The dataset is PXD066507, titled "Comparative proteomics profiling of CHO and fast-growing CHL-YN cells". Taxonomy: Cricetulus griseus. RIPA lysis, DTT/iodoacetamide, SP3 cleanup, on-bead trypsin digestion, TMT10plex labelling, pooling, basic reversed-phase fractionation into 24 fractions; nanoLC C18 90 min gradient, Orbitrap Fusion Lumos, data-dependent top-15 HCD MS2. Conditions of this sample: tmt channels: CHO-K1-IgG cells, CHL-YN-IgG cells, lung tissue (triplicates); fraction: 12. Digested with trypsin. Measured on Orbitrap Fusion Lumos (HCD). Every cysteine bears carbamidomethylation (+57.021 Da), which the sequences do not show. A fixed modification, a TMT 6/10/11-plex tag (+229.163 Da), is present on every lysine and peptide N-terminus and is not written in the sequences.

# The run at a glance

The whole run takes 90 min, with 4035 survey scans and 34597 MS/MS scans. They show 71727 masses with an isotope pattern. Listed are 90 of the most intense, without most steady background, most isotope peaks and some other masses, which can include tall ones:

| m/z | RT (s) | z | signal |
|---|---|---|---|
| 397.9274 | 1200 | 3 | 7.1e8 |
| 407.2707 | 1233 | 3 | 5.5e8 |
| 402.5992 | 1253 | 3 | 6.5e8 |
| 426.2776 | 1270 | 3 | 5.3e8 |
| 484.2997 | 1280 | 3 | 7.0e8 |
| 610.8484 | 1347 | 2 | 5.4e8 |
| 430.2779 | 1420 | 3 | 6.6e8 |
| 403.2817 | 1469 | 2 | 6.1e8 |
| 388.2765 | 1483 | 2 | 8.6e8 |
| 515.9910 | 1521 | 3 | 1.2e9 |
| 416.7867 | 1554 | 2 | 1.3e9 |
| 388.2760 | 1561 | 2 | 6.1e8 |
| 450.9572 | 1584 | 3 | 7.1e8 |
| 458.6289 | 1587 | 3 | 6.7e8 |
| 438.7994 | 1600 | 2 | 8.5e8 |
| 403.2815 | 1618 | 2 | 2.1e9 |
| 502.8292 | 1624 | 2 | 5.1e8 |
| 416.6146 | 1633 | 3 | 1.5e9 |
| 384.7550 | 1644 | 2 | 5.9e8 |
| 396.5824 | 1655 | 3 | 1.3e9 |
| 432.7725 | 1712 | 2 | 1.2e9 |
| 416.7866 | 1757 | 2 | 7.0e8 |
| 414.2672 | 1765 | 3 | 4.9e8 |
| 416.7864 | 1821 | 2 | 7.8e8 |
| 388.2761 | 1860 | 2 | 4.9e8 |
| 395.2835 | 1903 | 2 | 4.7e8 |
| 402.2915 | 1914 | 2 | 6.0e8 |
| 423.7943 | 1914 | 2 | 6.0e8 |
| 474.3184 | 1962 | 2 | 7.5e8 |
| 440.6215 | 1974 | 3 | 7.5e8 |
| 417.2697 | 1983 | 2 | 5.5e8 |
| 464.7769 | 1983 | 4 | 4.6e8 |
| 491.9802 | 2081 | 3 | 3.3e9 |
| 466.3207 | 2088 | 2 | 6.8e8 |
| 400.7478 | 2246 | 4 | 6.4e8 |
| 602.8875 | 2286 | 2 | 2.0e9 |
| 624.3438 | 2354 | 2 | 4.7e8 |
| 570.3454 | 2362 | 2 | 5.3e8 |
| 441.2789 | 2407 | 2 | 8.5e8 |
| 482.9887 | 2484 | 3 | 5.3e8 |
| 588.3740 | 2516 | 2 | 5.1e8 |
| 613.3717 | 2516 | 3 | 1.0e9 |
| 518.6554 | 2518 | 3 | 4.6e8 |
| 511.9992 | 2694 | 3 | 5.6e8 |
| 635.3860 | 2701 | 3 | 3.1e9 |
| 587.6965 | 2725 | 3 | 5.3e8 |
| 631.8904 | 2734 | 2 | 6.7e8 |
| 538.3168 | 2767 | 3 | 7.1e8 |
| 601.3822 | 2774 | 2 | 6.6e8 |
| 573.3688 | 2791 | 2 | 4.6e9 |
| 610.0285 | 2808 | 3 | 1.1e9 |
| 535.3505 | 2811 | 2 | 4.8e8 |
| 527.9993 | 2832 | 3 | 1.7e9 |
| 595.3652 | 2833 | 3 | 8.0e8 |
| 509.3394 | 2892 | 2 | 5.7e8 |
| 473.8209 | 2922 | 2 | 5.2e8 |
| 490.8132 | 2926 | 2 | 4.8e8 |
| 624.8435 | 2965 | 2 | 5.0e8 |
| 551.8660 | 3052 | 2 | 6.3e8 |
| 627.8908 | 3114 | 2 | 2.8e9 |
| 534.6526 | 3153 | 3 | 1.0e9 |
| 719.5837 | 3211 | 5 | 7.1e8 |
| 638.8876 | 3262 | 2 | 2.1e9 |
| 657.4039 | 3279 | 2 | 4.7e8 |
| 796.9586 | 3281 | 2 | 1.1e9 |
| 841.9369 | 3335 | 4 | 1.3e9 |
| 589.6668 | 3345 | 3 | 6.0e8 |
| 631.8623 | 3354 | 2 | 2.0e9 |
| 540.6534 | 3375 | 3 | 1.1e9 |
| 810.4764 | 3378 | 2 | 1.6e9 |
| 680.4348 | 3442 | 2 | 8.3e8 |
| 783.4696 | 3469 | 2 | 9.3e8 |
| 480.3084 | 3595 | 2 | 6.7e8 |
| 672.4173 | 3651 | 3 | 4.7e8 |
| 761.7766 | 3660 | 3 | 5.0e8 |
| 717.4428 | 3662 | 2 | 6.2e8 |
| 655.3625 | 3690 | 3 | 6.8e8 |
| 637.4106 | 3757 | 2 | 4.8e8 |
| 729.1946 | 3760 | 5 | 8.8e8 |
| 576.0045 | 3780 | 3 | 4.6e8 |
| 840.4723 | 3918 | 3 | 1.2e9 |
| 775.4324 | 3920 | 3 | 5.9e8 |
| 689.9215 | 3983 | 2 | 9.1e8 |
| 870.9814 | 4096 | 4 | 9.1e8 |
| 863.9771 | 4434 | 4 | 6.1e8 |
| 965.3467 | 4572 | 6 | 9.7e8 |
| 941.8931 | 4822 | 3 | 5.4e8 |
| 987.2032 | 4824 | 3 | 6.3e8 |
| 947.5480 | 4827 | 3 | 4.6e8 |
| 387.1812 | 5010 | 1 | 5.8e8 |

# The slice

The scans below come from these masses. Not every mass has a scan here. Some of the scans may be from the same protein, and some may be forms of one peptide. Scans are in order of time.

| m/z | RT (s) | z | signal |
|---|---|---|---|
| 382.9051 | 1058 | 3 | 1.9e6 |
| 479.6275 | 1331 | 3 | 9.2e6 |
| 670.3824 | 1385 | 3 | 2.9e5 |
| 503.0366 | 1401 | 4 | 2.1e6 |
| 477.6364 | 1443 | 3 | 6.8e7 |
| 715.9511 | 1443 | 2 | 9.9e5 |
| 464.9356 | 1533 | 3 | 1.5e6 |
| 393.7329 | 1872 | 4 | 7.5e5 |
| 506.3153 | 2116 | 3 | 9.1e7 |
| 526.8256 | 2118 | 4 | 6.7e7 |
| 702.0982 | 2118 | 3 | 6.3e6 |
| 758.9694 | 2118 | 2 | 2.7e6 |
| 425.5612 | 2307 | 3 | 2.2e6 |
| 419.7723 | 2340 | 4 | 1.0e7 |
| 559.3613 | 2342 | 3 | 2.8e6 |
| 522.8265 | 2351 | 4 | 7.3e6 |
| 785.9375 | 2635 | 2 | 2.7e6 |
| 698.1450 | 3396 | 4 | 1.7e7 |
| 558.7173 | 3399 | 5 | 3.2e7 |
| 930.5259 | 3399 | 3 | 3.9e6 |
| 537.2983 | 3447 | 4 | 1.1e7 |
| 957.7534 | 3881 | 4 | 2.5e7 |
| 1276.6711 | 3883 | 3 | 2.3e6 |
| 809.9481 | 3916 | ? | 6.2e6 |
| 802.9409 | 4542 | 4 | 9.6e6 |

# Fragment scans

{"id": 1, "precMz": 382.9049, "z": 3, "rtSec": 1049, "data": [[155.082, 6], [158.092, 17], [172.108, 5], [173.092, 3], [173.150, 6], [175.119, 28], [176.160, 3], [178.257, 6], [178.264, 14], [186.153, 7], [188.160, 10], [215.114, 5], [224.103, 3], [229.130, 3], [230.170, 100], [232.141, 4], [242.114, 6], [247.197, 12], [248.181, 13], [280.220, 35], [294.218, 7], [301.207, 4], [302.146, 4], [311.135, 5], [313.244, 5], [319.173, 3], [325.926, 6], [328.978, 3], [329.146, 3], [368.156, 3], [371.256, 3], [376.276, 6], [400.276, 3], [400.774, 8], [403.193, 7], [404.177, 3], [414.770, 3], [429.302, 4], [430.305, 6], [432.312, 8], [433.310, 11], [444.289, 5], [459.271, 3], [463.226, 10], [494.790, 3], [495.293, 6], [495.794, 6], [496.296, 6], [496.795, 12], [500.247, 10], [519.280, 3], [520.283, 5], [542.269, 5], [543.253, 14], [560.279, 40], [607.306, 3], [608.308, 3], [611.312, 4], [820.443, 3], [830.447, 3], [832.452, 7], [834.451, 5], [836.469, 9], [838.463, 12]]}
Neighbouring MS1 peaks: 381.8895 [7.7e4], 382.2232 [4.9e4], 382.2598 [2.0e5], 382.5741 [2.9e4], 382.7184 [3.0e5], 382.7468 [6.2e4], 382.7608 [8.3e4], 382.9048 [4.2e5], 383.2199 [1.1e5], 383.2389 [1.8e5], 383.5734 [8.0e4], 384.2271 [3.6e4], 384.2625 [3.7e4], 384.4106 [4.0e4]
Best match: KPGSSGR
How sure: 99%
Source protein: Dr1-associated corepressor (Drap1, A0A9J7JDX1)
Peak identities: 155.082 [y_5^3], 158.092 [y_1-NH3], 175.119 [y_1], 215.114 [y_2-NH3], 224.103 [PGS-H2O internal], 230.170 [whole tag], 232.141 [y_2], 242.114 [PGS internal], 294.218 [b_1^2], 302.146 [y_3-NH3], 319.173 [y_3], 329.146 [PGSS internal], 371.256 [b_3^2], 414.770 [b_4^2], 463.226 [y_5], 542.269 [y_6-H2O], 543.253 [y_6-NH3], 560.279 [y_6]

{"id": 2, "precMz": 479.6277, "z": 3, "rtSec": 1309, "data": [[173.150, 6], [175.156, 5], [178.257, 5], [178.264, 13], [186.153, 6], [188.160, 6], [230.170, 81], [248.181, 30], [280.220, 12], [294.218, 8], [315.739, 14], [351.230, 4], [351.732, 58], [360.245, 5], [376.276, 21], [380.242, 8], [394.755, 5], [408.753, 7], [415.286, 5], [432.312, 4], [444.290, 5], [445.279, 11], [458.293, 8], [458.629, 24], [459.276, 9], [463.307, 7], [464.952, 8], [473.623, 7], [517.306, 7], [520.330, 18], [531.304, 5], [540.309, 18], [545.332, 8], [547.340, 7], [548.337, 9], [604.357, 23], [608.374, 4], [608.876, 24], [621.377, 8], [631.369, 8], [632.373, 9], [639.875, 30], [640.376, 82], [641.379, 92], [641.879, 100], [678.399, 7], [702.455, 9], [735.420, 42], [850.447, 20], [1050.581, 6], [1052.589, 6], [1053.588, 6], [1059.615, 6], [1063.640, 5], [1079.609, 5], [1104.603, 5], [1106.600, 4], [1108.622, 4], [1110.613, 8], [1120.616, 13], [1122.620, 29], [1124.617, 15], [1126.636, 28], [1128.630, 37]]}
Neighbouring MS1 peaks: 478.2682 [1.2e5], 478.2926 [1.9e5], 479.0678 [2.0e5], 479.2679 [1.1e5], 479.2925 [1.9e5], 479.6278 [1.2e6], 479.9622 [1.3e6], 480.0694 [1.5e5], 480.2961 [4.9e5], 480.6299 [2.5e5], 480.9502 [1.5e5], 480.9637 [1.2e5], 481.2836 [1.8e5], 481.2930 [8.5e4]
Best match: KN[+0.9840]GGTGSK
How sure: 99%
Source protein: Dr1-associated corepressor (Drap1, A0A9J7JDX1)
Peak identities: 230.170 [whole tag], 294.218 [b_1^2], 351.732 [b_2^2], 376.276 [y_1], 380.242 [b_3^2], 408.753 [b_4^2], 459.276 [b_5^2], 463.307 [y_2], 473.623 [parent-H2O^3], 520.330 [y_3], 531.304 [b_7^2], 604.357 [y_4-NH3], 621.377 [y_4], 678.399 [y_5], 702.455 [b_2], 735.420 [y_6], 850.447 [y_7]

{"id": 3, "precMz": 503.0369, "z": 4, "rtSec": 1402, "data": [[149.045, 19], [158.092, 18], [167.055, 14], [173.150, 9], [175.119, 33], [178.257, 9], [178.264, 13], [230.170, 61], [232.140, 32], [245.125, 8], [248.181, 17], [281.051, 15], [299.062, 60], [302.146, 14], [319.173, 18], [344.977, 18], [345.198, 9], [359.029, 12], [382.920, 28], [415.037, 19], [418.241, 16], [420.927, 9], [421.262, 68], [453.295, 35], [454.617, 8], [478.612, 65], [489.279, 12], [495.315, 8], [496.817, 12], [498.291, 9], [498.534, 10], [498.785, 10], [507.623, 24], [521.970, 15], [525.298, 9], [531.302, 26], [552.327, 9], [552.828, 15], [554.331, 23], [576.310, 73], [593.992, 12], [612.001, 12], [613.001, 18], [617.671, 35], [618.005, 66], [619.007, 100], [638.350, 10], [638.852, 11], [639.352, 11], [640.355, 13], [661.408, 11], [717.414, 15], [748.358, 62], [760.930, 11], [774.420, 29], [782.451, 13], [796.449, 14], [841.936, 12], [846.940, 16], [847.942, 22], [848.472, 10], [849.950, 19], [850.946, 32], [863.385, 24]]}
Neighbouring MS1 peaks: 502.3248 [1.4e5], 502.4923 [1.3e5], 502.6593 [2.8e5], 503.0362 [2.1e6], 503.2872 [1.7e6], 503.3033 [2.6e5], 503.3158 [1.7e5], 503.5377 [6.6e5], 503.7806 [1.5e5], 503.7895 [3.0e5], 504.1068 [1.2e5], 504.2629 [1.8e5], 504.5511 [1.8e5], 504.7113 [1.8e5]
Best match: SKKDDGDSAVGSR
How sure: 99%
Source protein: Enhancer of mRNA-decapping protein 4 (Edc4, A0A9J7FMR8)
Peak identities: 158.092 [y_1-NH3], 175.119 [y_1], 230.170 [whole tag], 245.125 [y_2-NH3], 302.146 [y_3-NH3], 319.173 [y_3], 382.920 [b_4^3], 418.241 [y_4], 421.262 [b_5^3], 478.612 [b_7^3], 489.279 [y_5], 498.534 [parent-H2O^4], 498.785 [parent-NH3^4], 507.623 [b_8^3], 531.302 [b_9^3], 576.310 [y_6], 717.414 [b_7^2], 748.358 [y_8], 760.930 [b_8^2], 796.449 [b_9^2], 863.385 [y_9]

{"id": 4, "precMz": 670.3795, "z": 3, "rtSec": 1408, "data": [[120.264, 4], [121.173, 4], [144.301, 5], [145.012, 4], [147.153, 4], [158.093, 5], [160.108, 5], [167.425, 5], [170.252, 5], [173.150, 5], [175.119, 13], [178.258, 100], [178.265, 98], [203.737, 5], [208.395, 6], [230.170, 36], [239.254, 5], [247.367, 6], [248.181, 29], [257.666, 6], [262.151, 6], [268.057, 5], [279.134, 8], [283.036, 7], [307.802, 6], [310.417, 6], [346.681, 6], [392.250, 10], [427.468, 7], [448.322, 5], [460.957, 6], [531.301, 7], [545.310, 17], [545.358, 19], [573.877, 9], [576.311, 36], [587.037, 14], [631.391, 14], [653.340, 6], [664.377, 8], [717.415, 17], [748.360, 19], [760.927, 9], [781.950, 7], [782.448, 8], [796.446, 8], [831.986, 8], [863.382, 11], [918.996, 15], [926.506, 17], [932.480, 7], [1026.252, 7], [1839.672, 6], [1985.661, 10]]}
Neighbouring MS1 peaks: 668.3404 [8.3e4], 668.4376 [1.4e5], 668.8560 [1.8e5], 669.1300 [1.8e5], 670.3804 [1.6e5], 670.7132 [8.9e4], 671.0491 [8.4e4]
Same neutral mass as scan 3, at another charge and at about the same time. Shared peaks include that scan's b_7^2, b_8^2, b_9^2, y_1, y_6, y_8 and y_9.
Best match: SKKDDGDSAVGSR
How sure: 99%
Source protein: Enhancer of mRNA-decapping protein 4 (Edc4, A0A9J7FMR8)
Peak identities: 158.093 [y_1-NH3], 175.119 [y_1], 230.170 [whole tag], 262.151 [y_2], 573.877 [b_4^2], 576.311 [y_6], 631.391 [b_5^2], 664.377 [parent-H2O^3], 717.415 [b_7^2], 748.360 [y_8], 760.927 [b_8^2], 796.446 [b_9^2], 863.382 [y_9]

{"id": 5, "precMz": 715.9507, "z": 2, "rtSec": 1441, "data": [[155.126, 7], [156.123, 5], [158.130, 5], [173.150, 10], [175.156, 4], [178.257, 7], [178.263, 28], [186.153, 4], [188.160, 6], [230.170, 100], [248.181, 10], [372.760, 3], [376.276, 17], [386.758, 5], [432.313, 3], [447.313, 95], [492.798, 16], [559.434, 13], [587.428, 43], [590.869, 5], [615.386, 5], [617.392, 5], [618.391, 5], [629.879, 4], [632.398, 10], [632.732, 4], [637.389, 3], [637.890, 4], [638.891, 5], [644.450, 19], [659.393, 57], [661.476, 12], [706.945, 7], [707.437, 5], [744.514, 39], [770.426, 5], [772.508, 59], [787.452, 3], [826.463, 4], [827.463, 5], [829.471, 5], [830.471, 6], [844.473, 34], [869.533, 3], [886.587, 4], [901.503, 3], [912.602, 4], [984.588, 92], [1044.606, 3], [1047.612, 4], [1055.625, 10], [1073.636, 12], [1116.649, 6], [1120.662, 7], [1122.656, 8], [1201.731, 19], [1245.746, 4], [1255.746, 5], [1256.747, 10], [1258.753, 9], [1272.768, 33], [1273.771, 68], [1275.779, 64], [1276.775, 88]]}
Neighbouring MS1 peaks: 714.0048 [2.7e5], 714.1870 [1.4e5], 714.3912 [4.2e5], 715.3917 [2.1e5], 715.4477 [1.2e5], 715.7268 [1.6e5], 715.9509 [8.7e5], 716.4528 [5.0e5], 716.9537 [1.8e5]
Best match: KGQPDAK
How sure: 95%
Source protein: peptidylprolyl isomerase (Fkbp3, A0A8C2MYU6)
Peak identities: 230.170 [whole tag], 376.276 [y_1], 447.313 [y_2], 492.798 [b_5^2], 559.434 [a_1], 587.428 [b_1], 644.450 [b_2], 659.393 [y_4], 706.945 [parent-H2O^2], 707.437 [parent-NH3^2], 744.514 [a_3], 770.426 [y_5-NH3], 772.508 [b_3], 787.452 [y_5], 826.463 [y_6-H2O], 844.473 [y_6], 984.588 [b_5], 1055.625 [b_6]

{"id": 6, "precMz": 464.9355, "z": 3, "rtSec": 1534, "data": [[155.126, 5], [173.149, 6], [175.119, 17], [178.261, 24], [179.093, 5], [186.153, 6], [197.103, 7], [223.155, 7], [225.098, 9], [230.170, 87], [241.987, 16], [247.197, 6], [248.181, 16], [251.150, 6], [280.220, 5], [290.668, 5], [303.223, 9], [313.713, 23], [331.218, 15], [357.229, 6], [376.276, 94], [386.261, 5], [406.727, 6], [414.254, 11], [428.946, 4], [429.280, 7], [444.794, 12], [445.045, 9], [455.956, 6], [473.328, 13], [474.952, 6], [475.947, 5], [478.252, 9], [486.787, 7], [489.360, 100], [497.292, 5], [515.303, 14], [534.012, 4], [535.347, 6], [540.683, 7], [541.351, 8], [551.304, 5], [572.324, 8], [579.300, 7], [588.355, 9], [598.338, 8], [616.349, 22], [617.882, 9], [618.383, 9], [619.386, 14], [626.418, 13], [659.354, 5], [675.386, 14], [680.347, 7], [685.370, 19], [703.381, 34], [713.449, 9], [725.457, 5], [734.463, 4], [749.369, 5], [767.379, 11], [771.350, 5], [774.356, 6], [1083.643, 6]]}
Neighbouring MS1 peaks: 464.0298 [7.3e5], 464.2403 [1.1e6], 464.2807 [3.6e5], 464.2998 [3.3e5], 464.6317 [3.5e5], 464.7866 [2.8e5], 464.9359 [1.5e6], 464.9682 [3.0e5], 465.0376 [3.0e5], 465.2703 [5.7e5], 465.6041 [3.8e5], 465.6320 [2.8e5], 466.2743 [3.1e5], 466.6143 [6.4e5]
Best match: TM[+15.9949]TTSHLK
How sure: 99%
Source protein: Dr1-associated corepressor (Drap1, A0A9J7JDX1)
Peak identities: 230.170 [whole tag], 303.223 [a_1], 313.713 [y_3^2], 331.218 [b_1], 357.229 [y_4^2], 376.276 [y_1], 414.254 [b_2-CH4SO], 478.252 [b_2], 489.360 [y_2], 515.303 [b_3-CH4SO], 551.304 [a_3], 579.300 [b_3], 616.349 [b_4-CH4SO], 626.418 [y_3], 680.347 [b_4], 703.381 [b_5-CH4SO], 713.449 [y_4], 749.369 [b_5-H2O], 767.379 [b_5]

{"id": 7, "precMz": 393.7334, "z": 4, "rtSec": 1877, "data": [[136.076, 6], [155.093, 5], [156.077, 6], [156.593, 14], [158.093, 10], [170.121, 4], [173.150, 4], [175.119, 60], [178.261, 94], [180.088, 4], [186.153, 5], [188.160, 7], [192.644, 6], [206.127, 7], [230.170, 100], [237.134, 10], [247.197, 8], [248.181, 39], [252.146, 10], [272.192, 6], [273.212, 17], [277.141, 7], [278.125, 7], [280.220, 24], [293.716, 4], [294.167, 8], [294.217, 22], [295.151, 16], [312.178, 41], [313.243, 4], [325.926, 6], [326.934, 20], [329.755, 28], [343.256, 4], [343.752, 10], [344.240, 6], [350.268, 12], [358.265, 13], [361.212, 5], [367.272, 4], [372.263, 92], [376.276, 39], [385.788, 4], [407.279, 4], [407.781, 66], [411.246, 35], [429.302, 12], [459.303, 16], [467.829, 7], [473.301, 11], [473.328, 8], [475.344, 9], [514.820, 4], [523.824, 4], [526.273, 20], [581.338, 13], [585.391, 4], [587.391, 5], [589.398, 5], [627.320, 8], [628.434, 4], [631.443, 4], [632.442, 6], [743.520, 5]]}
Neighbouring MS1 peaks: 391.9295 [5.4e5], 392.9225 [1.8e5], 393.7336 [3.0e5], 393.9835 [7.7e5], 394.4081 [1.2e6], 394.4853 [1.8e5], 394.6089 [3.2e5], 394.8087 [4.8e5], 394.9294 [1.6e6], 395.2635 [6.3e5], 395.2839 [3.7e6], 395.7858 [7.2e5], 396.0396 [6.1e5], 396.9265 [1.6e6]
Best match: KVGAMTDVHR
How sure: 99%
Source protein: Non-structural maintenance of chromosomes element 1 homolog (Nsmce1, A0A8C2QKM7)
Peak identities: 156.593 [y_2^2], 158.093 [y_1-NH3], 175.119 [y_1], 206.127 [y_3^2], 230.170 [whole tag], 237.134 [VH internal], 277.141 [y_7^3], 294.167 [y_2-H2O], 294.217 [b_1^2], 295.151 [y_2-NH3], 312.178 [y_2], 343.752 [b_2^2], 372.263 [b_3^2], 407.781 [b_4^2], 411.246 [y_3], 473.301 [b_5^2], 514.820 [b_6-H2O^2], 523.824 [b_6^2], 526.273 [y_4], 581.338 [b_7^2], 627.320 [y_5], 743.520 [b_3]

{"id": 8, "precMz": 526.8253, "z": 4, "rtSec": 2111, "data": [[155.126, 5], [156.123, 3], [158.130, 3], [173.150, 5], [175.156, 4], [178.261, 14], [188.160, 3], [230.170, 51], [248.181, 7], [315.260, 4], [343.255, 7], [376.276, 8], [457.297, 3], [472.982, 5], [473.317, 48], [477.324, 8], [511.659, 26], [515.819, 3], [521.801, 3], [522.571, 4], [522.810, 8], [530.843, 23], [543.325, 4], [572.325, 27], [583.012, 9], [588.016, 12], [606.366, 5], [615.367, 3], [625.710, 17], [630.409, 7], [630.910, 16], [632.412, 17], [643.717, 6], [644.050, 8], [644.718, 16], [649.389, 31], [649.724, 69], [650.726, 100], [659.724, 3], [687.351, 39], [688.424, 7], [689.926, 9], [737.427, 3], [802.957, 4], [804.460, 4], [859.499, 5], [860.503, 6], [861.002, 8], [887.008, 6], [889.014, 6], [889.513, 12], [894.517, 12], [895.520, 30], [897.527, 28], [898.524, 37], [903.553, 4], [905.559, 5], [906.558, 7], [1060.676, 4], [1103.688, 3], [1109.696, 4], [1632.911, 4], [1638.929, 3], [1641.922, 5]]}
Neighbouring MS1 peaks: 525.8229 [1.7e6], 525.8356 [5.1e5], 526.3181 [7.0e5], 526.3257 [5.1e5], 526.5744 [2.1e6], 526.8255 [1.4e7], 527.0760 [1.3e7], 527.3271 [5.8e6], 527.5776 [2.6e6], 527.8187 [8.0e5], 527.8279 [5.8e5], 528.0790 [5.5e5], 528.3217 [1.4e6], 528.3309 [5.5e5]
Best match: LNDDKPKETK
How sure: 99%
Source protein: peptidylprolyl isomerase (Fkbp3, A0A8C2MYU6)
Peak identities: 230.170 [whole tag], 315.260 [a_1], 343.255 [b_1], 376.276 [y_1], 457.297 [b_2], 473.317 [y_6^3], 477.324 [y_2], 511.659 [y_7^3], 522.571 [parent-NH3^4], 522.810 [b_5^2], 530.843 [y_5^2], 543.325 [b_8^3], 572.325 [b_3], 588.016 [y_9^3], 606.366 [y_3], 687.351 [b_4], 1060.676 [y_5]

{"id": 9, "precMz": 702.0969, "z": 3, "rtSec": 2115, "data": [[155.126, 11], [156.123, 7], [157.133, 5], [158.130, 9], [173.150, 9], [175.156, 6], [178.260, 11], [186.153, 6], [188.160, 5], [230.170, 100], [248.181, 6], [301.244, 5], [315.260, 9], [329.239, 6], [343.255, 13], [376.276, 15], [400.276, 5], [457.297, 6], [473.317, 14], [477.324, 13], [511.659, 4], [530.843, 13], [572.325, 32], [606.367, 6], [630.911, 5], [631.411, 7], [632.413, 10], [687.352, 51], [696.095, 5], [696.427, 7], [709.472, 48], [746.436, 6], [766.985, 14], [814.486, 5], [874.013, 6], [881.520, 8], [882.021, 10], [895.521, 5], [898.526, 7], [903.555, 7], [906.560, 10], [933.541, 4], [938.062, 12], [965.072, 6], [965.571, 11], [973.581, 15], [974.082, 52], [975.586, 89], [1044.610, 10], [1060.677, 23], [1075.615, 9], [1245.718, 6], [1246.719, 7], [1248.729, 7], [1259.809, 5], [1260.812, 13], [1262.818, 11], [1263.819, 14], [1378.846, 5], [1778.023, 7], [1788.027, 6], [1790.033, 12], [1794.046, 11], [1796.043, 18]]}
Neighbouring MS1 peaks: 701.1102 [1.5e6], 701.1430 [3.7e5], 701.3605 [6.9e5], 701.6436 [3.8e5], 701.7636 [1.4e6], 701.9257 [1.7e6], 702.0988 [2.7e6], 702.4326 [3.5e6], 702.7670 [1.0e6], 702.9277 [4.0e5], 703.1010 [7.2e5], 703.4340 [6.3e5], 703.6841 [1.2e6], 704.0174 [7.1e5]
Same neutral mass as scan 8, at another charge and at about the same time. The peaks in common include that scan's b_3, b_4, y_1, y_2, y_3, y_5, y_5^2 and y_7^3.
Best match: LNDDKPKETK
How sure: 99%
Source protein: peptidylprolyl isomerase (Fkbp3, A0A8C2MYU6)
Peak identities: 230.170 [whole tag], 315.260 [a_1], 343.255 [b_1], 376.276 [y_1], 457.297 [b_2], 477.324 [y_2], 511.659 [y_7^3], 530.843 [y_5^2], 572.325 [b_3], 606.367 [y_3], 687.352 [b_4], 696.095 [parent-H2O^3], 696.427 [parent-NH3^3], 709.472 [y_6^2], 766.985 [y_7^2], 814.486 [b_8^2], 881.520 [y_9^2], 882.021 [y_9^2 13C], 1044.610 [b_5], 1060.677 [y_5]

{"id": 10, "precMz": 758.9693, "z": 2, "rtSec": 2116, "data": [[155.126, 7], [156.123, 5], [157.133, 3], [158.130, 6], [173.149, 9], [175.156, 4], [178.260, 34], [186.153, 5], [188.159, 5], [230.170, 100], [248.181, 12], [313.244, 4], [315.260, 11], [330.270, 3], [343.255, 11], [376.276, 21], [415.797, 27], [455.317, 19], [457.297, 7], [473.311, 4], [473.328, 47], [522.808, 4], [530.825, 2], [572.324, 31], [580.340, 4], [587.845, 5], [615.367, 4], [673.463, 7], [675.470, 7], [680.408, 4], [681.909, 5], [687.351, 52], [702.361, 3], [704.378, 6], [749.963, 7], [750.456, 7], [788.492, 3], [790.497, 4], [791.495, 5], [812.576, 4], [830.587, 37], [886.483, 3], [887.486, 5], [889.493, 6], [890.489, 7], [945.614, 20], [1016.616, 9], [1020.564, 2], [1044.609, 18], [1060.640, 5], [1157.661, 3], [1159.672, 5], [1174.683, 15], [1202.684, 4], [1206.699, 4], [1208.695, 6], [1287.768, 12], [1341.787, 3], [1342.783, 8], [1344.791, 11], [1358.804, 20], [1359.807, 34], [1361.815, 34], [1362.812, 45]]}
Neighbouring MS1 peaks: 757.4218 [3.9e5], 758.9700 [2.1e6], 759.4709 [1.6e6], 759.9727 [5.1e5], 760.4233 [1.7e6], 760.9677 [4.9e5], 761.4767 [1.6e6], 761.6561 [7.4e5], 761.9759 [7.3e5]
Against scan 9, this peptide measures about 587.34 Da lighter. Recurring here: that scan's b_1, b_2, b_3, b_4, b_5 and y_1. Moved by the same mass, divided by the ion's charge: scan 9's y_5 to 473.328 (y_2 here), y_7^2 to 473.311 (y_4^2 here), y_9^2 to 587.845 (y_6^2 here).
Best match: LNDDKPK
How sure: 99%
Source protein: peptidylprolyl isomerase (Fkbp3, A0A8C2MYU6)
Peak identities: 230.170 [whole tag], 315.260 [a_1], 343.255 [b_1], 376.276 [y_1], 455.317 [y_2-H2O], 457.297 [b_2], 473.311 [y_4^2], 473.328 [y_2], 522.808 [b_5^2], 530.825 [y_5^2], 572.324 [b_3], 587.845 [y_6^2], 687.351 [b_4], 702.361 [NDDK internal], 749.963 [parent-H2O^2], 750.456 [parent-NH3^2], 812.576 [y_3-H2O], 830.587 [y_3], 945.614 [y_4], 1016.616 [a_5], 1044.609 [b_5], 1060.640 [y_5], 1157.661 [y_6-NH3], 1174.683 [y_6]

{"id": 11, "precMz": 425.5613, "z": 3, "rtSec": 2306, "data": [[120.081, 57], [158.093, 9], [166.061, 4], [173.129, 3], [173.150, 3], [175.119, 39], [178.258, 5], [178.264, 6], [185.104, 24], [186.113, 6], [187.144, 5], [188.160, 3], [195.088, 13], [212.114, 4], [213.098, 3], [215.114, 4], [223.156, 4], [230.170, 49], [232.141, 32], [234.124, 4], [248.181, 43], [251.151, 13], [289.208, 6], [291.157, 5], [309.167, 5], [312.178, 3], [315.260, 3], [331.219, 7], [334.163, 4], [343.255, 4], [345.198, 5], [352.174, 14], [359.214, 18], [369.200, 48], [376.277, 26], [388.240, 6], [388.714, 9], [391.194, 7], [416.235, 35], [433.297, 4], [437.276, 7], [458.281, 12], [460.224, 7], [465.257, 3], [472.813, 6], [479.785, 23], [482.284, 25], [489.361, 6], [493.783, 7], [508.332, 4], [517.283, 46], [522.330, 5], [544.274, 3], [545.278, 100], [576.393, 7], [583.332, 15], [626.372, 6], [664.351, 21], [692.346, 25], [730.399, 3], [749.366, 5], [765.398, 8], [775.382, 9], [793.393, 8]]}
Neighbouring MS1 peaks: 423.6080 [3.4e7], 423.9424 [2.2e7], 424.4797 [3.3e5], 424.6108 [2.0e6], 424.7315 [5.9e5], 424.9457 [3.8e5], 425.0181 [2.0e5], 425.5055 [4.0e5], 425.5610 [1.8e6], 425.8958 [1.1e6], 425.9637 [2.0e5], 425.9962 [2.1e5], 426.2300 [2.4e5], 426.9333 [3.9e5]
Best match: EGEFTLHGR
How sure: 99%
Source protein: Non-structural maintenance of chromosomes element 1 homolog (Nsmce1, A0A8C2QKM7)
Peak identities: 120.081 [immonium F], 158.093 [y_1-NH3], 175.119 [y_1], 185.104 [y_3^2], 195.088 [HG internal], 215.114 [y_2-NH3], 223.156 [LH-CO internal], 230.170 [whole tag], 232.141 [y_2], 251.151 [LH internal], 331.219 [a_1], 352.174 [y_3-NH3], 359.214 [b_1], 369.200 [y_3], 388.240 [a_2], 416.235 [b_2], 465.257 [y_4-NH3], 482.284 [y_4], 517.283 [a_3], 545.278 [b_3], 583.332 [y_5], 664.351 [a_4], 692.346 [b_4], 730.399 [y_6], 765.398 [a_5], 775.382 [b_5-H2O], 793.393 [b_5]

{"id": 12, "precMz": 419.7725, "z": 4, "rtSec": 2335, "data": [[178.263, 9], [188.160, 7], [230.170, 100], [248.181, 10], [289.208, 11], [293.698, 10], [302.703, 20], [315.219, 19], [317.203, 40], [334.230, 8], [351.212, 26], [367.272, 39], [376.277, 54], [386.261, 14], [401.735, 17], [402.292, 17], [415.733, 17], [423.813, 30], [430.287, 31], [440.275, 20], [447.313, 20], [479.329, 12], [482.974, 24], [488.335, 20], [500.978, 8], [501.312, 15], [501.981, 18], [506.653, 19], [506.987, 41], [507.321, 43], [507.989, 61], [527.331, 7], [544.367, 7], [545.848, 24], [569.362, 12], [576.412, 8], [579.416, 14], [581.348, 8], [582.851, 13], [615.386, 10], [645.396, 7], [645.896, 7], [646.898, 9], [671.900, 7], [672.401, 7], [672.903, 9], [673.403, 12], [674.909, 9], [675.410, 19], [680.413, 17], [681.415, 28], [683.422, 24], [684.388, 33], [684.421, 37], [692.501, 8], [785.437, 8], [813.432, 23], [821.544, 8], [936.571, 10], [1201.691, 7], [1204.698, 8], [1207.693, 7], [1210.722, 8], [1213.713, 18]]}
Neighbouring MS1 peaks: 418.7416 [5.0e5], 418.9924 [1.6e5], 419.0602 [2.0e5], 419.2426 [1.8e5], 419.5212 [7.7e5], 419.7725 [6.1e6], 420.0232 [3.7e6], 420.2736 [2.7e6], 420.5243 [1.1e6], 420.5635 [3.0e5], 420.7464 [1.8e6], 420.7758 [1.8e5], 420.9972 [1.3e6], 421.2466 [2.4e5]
Best match: SIRDEIKK
How sure: 99%
Source protein: Enhancer of mRNA-decapping protein 4 (Edc4, A0A9J7FMR8)
Peak identities: 230.170 [whole tag], 289.208 [a_1], 293.698 [b_3^2], 317.203 [b_1], 351.212 [b_4^2], 367.272 [y_2^2], 376.277 [y_1], 402.292 [a_2], 415.733 [b_5^2], 423.813 [y_3^2], 430.287 [b_2], 479.329 [y_4-H2O^2], 488.335 [y_4^2], 545.848 [y_5^2], 569.362 [b_3-NH3], 615.386 [y_6-NH3^2], 684.388 [b_4-NH3], 813.432 [b_5-NH3]

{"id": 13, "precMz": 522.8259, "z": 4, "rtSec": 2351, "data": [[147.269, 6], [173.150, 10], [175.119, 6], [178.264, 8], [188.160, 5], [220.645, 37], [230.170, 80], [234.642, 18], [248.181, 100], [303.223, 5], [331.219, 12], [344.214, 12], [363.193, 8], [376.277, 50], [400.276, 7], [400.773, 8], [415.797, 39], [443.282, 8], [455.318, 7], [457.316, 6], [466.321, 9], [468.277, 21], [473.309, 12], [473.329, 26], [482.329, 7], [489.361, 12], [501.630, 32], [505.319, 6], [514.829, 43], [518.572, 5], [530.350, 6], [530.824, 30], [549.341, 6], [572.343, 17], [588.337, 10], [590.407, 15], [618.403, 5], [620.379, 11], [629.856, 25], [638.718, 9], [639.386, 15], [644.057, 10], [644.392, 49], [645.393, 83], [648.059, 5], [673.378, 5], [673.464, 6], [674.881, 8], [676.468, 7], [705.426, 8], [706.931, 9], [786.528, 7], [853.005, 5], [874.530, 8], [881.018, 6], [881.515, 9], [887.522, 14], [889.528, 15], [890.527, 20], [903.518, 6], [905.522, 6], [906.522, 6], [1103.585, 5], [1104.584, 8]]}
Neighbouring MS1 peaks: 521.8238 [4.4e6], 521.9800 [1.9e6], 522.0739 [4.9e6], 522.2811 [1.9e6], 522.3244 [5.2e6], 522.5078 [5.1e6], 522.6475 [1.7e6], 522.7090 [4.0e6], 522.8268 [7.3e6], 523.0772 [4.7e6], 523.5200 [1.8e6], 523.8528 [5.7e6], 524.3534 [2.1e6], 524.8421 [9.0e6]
Relative to scan 10, the neutral mass is about 571.35 Da heavier. Shared peaks include scan 10's y_1, y_2, y_4^2 and y_5^2.
Best match: NVKLN[+0.9840]DDKPK
How sure: 99%
Source protein: peptidylprolyl isomerase (Fkbp3, A0A8C2MYU6)
Peak identities: 230.170 [whole tag], 344.214 [b_1], 376.277 [y_1], 400.773 [b_3^2], 415.797 [y_3^2], 443.282 [b_2], 455.318 [y_2-H2O], 457.316 [b_4^2], 473.309 [y_4^2], 473.329 [y_2], 514.829 [b_5^2], 518.572 [parent-NH3^4], 530.824 [y_5^2], 549.341 [y_8^3], 572.343 [b_6^2], 588.337 [y_6^2], 629.856 [b_7^2]

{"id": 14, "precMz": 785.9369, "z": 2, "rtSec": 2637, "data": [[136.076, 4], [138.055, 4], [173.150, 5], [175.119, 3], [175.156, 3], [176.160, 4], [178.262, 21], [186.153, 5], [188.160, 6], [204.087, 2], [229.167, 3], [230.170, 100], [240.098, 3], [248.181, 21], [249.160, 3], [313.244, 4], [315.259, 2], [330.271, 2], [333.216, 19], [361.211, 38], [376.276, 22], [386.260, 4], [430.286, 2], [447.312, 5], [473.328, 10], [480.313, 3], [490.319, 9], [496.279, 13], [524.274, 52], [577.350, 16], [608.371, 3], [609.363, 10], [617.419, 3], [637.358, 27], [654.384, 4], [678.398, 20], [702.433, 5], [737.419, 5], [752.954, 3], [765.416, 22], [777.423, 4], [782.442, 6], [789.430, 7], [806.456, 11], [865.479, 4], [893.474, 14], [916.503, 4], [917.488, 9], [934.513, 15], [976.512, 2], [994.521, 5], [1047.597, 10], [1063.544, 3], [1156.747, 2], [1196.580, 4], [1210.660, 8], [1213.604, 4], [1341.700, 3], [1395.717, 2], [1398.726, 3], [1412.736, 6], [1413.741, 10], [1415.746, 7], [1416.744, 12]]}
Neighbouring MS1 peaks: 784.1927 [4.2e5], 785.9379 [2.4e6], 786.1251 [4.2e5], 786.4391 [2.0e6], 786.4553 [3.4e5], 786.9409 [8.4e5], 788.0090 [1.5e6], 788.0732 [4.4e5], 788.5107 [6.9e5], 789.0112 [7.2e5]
Best match: MYIQQTSNK
How sure: 99%
Source protein: NADH-ubiquinone oxidoreductase chain 2 (NADH2, Q27PQ4)
Peak identities: 136.076 [immonium Y], 230.170 [whole tag], 333.216 [a_1], 361.211 [b_1], 376.276 [y_1], 490.319 [y_2], 496.279 [a_2], 524.274 [b_2], 577.350 [y_3], 609.363 [a_3], 637.358 [b_3], 678.398 [y_4], 737.419 [a_4], 765.416 [b_4], 777.423 [parent-NH3^2], 789.430 [y_5-NH3], 806.456 [y_5], 865.479 [a_5], 893.474 [b_5], 916.503 [y_6-H2O], 917.488 [y_6-NH3], 934.513 [y_6], 976.512 [b_6-H2O], 994.521 [b_6], 1047.597 [y_7], 1063.544 [b_7-H2O], 1210.660 [y_8]

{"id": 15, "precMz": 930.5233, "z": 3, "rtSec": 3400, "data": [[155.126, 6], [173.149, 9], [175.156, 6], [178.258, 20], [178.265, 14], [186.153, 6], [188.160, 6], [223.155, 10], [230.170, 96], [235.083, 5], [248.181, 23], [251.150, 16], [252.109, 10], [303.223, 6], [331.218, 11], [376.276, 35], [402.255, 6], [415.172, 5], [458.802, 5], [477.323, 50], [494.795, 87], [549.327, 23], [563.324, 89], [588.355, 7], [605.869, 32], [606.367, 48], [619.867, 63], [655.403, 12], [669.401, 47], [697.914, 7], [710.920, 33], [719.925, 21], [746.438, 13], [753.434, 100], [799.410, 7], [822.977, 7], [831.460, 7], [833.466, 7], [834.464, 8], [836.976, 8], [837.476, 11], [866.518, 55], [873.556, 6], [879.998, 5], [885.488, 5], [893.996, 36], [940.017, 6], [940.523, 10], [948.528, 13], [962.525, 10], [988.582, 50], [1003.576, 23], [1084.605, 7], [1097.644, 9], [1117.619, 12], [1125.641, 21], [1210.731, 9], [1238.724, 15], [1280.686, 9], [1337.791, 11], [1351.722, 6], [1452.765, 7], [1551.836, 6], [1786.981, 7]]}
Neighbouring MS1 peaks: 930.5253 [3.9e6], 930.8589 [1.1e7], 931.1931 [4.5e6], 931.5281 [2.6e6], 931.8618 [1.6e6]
Best match: TANKDHLVTAYNHLFETK
How sure: 99%
Source protein: peptidylprolyl isomerase (Fkbp3, A0A8C2MYU6)
Peak identities: 223.155 [HL-CO internal], 230.170 [whole tag], 251.150 [HL internal], 252.109 [NH internal], 303.223 [a_1], 331.218 [b_1], 376.276 [y_1], 402.255 [b_2], 415.172 [YNH internal], 477.323 [y_2], 494.795 [b_5^2], 563.324 [b_6^2], 588.355 [y_3-H2O], 606.367 [y_3], 619.867 [b_7^2], 669.401 [b_8^2], 710.920 [b_9-H2O^2], 719.925 [b_9^2], 746.438 [b_10-H2O^2], 753.434 [y_4], 836.976 [b_11^2], 837.476 [b_11^2 13C], 866.518 [y_5], 873.556 [b_4], 885.488 [b_12-NH3^2], 893.996 [b_12^2], 962.525 [b_13^2], 988.582 [b_5], 1003.576 [y_6], 1097.644 [a_6], 1117.619 [y_7], 1125.641 [b_6], 1210.731 [a_7], 1238.724 [b_7], 1280.686 [y_8], 1337.791 [b_8], 1351.722 [y_9], 1452.765 [y_10], 1551.836 [y_11], 1786.981 [b_12]

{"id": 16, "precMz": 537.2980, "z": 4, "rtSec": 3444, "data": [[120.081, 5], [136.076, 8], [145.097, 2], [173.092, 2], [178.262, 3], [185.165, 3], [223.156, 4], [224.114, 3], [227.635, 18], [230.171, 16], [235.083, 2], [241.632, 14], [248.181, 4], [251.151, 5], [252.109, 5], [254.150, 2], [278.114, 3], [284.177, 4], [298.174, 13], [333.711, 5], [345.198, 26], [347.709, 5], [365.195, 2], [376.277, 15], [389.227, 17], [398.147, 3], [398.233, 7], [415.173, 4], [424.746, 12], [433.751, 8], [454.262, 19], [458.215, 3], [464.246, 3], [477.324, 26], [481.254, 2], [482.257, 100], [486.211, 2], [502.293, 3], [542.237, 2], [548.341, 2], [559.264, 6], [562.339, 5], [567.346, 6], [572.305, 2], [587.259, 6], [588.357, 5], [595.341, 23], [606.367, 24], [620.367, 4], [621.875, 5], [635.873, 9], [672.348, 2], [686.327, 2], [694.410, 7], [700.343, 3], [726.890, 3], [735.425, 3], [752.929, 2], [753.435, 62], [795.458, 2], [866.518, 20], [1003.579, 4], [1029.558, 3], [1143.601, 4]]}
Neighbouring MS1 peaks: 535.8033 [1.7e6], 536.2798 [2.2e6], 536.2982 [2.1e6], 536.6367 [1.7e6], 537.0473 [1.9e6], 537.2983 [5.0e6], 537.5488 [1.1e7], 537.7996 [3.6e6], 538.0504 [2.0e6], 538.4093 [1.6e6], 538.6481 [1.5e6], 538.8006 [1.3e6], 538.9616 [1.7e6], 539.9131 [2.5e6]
Relative to scan 15, this peptide measures about 643.39 Da lighter. The peaks in common include that scan's y_1, y_2, y_3, y_4, y_5 and y_6. Moved by the same mass, divided by the ion's charge: that scan's b_5 to 345.198 (b_1 here), b_6 to 482.257 (b_2 here), b_6^2 to 241.632 (b_2^2 here), b_7 to 595.341 (b_3 here), b_7^2 to 298.174 (b_3^2 here).
Best match: DHLVTAYNHLFETK
How sure: 99%
Source protein: peptidylprolyl isomerase (Fkbp3, A0A8C2MYU6)
Peak identities: 120.081 [immonium F], 136.076 [immonium Y], 145.097 [TA-CO internal], 173.092 [TA internal], 223.156 [HL-CO internal], 224.114 [NH-CO internal], 230.171 [whole tag], 241.632 [b_2^2], 251.151 [HL internal], 252.109 [NH internal], 278.114 [YN internal], 298.174 [b_3^2], 345.198 [b_1], 347.709 [b_4^2], 365.195 [NHL internal], 376.277 [y_1], 389.227 [b_5-H2O^2], 398.233 [b_5^2], 415.173 [YNH internal], 424.746 [b_6-H2O^2], 433.751 [b_6^2], 454.262 [a_2], 464.246 [b_2-H2O], 477.324 [y_2], 482.257 [b_2], 486.211 [AYNH internal], 502.293 [y_6^2], 567.346 [a_3], 572.305 [b_8^2], 588.357 [y_3-H2O], 595.341 [b_3], 606.367 [y_3], 694.410 [b_4], 726.890 [y_10^2], 735.425 [y_4-H2O], 753.435 [y_4], 795.458 [b_5], 866.518 [y_5], 1003.579 [y_6], 1029.558 [b_7], 1143.601 [b_8]

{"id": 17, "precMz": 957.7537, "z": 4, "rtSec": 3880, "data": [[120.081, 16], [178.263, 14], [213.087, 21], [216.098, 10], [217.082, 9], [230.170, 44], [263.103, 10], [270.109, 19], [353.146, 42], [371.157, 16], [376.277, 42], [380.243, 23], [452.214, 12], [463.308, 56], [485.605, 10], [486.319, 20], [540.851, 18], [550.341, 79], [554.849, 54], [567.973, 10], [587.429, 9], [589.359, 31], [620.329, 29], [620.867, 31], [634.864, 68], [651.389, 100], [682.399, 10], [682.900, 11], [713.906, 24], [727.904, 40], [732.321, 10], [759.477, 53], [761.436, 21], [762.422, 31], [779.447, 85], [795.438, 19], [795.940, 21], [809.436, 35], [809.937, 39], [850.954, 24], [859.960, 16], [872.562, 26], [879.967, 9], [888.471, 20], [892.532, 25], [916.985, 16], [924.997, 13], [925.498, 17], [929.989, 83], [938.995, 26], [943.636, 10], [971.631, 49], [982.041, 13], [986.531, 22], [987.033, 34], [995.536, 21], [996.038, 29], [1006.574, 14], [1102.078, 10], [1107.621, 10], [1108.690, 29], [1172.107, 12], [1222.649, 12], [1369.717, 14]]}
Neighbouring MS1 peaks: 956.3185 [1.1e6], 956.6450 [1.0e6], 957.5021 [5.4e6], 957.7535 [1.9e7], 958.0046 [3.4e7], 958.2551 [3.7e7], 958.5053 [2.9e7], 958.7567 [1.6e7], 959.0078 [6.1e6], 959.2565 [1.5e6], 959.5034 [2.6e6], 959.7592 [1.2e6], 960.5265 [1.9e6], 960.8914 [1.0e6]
Best match: KGDIVHCWYTGTLPDGTVFDTNIQTSSK
How sure: 99%
Source protein: peptidylprolyl isomerase (Fkbp3, A0A8C2MYU6)
Peak identities: 120.081 [immonium F], 213.087 [PD internal], 216.098 [TN internal], 217.082 [DT internal], 230.170 [whole tag], 263.103 [FD internal], 270.109 [PDG internal], 371.157 [PDGT internal], 376.277 [y_1], 380.243 [b_3^2], 463.308 [y_2], 485.605 [b_8^3], 486.319 [b_5^2], 550.341 [y_3], 554.849 [b_6^2], 587.429 [b_1], 634.864 [b_7^2], 651.389 [y_4], 727.904 [b_8^2], 759.477 [b_3], 761.436 [y_5-H2O], 762.422 [y_5-NH3], 779.447 [y_5], 809.436 [b_9^2], 809.937 [b_9^2 13C], 850.954 [b_10-H2O^2], 859.960 [b_10^2], 872.562 [b_4], 888.471 [b_11^2], 892.532 [y_6], 929.989 [b_12-H2O^2], 938.995 [b_12^2], 943.636 [a_5], 971.631 [b_5], 986.531 [b_13-H2O^2], 987.033 [b_13-NH3^2], 995.536 [b_13^2], 996.038 [b_13^2 13C], 1006.574 [y_7], 1107.621 [y_8], 1108.690 [b_6], 1172.107 [b_17-NH3^2], 1222.649 [y_9], 1369.717 [y_10]

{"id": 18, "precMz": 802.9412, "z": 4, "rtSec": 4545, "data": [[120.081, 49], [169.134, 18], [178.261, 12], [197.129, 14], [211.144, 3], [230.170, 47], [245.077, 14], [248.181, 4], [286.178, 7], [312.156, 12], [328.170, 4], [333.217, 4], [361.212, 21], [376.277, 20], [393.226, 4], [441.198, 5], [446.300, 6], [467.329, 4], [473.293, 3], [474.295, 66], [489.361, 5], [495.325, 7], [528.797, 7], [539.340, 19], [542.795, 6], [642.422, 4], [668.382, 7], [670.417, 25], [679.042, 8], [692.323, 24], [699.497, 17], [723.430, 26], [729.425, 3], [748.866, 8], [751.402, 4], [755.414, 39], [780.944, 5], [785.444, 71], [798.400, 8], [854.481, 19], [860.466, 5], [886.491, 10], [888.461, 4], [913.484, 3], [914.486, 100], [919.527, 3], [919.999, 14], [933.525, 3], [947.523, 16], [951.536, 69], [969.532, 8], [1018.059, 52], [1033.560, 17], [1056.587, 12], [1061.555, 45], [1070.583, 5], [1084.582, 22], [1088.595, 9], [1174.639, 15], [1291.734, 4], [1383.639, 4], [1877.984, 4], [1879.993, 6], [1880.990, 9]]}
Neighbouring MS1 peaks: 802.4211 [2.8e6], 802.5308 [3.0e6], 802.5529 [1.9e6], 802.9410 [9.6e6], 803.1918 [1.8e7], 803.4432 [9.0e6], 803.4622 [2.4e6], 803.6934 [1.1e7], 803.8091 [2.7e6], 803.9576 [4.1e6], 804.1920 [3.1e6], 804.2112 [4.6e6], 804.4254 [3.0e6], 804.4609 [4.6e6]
Best match: MLPVDEFLPVMFDKHPVSEYK
How sure: 99%
Source protein: procollagen galactosyltransferase (I79_005133, G3H4D2)
Peak identities: 120.081 [immonium F], 169.134 [PV-CO internal], 197.129 [PV internal], 211.144 [LP internal], 230.170 [whole tag], 245.077 [DE internal], 312.156 [PVD internal], 328.170 [PVM internal], 333.217 [a_1], 361.212 [b_1], 376.277 [y_1], 441.198 [PVDE internal], 446.300 [a_2], 467.329 [KH-CO internal], 473.293 [DK internal], 474.295 [b_2], 495.325 [KH internal], 539.340 [y_2], 642.422 [a_4], 668.382 [y_3], 670.417 [b_4], 679.042 [y_13^3], 723.430 [y_8^2], 751.402 [MFDK internal], 755.414 [y_4], 780.944 [y_9^2], 785.444 [b_5], 854.481 [y_5], 886.491 [a_6], 914.486 [b_6], 919.999 [y_11^2], 933.525 [y_6-H2O], 947.523 [PVMFDK internal], 951.536 [y_6], 969.532 [y_12^2], 1018.059 [y_13^2], 1033.560 [a_7], 1061.555 [b_7], 1070.583 [y_7-H2O], 1088.595 [y_7], 1174.639 [b_8]

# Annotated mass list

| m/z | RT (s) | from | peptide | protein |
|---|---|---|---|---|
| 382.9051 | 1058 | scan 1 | KPGSSGR | Drap1 |
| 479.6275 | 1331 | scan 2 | KN[+0.9840]GGTGSK | Drap1 |
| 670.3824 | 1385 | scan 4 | SKKDDGDSAVGSR | Edc4 |
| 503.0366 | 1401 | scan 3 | SKKDDGDSAVGSR | Edc4 |
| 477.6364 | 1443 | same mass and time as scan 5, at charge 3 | KGQPDAK | Fkbp3 |
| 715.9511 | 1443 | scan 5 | KGQPDAK | Fkbp3 |
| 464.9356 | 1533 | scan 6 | TM[+15.9949]TTSHLK | Drap1 |
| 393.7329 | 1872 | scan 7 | KVGAMTDVHR | Nsmce1 |
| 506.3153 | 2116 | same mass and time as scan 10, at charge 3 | LNDDKPK | Fkbp3 |
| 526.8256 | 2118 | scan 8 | LNDDKPKETK | Fkbp3 |
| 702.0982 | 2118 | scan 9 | LNDDKPKETK | Fkbp3 |
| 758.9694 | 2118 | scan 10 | LNDDKPK | Fkbp3 |
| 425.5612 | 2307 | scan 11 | EGEFTLHGR | Nsmce1 |
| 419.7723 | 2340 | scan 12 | SIRDEIKK | Edc4 |
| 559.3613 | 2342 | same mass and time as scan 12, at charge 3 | SIRDEIKK | Edc4 |
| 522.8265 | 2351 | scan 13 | NVKLN[+0.9840]DDKPK | Fkbp3 |
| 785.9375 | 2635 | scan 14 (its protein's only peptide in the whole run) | MYIQQTSNK | NADH2 (rests on one peptide) |
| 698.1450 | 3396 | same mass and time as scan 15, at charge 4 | TANKDHLVTAYNHLFETK | Fkbp3 |
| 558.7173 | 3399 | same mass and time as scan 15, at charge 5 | TANKDHLVTAYNHLFETK | Fkbp3 |
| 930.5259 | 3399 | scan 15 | TANKDHLVTAYNHLFETK | Fkbp3 |
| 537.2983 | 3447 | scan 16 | DHLVTAYNHLFETK | Fkbp3 |
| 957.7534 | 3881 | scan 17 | KGDIVHCWYTGTLPDGTVFDTNIQTSSK | Fkbp3 |
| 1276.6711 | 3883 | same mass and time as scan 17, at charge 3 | KGDIVHCWYTGTLPDGTVFDTNIQTSSK | Fkbp3 |
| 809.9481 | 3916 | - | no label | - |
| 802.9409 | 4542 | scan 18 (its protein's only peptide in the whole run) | MLPVDEFLPVMFDKHPVSEYK | procollagen galactosyltransferase (G3H4D2) (rests on one peptide) |

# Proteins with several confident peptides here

- Scans 1, 2 and 6: 3 peptides of Dr1-associated corepressor (Drap1, A0A9J7JDX1). These scans cover residues 64-71 and 126-140 of its 218 residues.
- Scans 3, 4 and 12: 2 peptides of Enhancer of mRNA-decapping protein 4 (Edc4, A0A9J7FMR8). These scans cover residues 944-956 and 1061-1068 of its 1420 residues.
- Scans 5, 8, 9, 10, 13, 15, 16 and 17: 7 peptides of peptidylprolyl isomerase (Fkbp3, A0A8C2MYU6). These scans cover residues 53-70, 87-99, 127-154 and 201-207 of its 224 residues.
- Scans 7 and 11: 2 peptides of Non-structural maintenance of chromosomes element 1 homolog (Nsmce1, A0A8C2QKM7). These scans cover residues 20-29 and 176-184 of its 279 residues.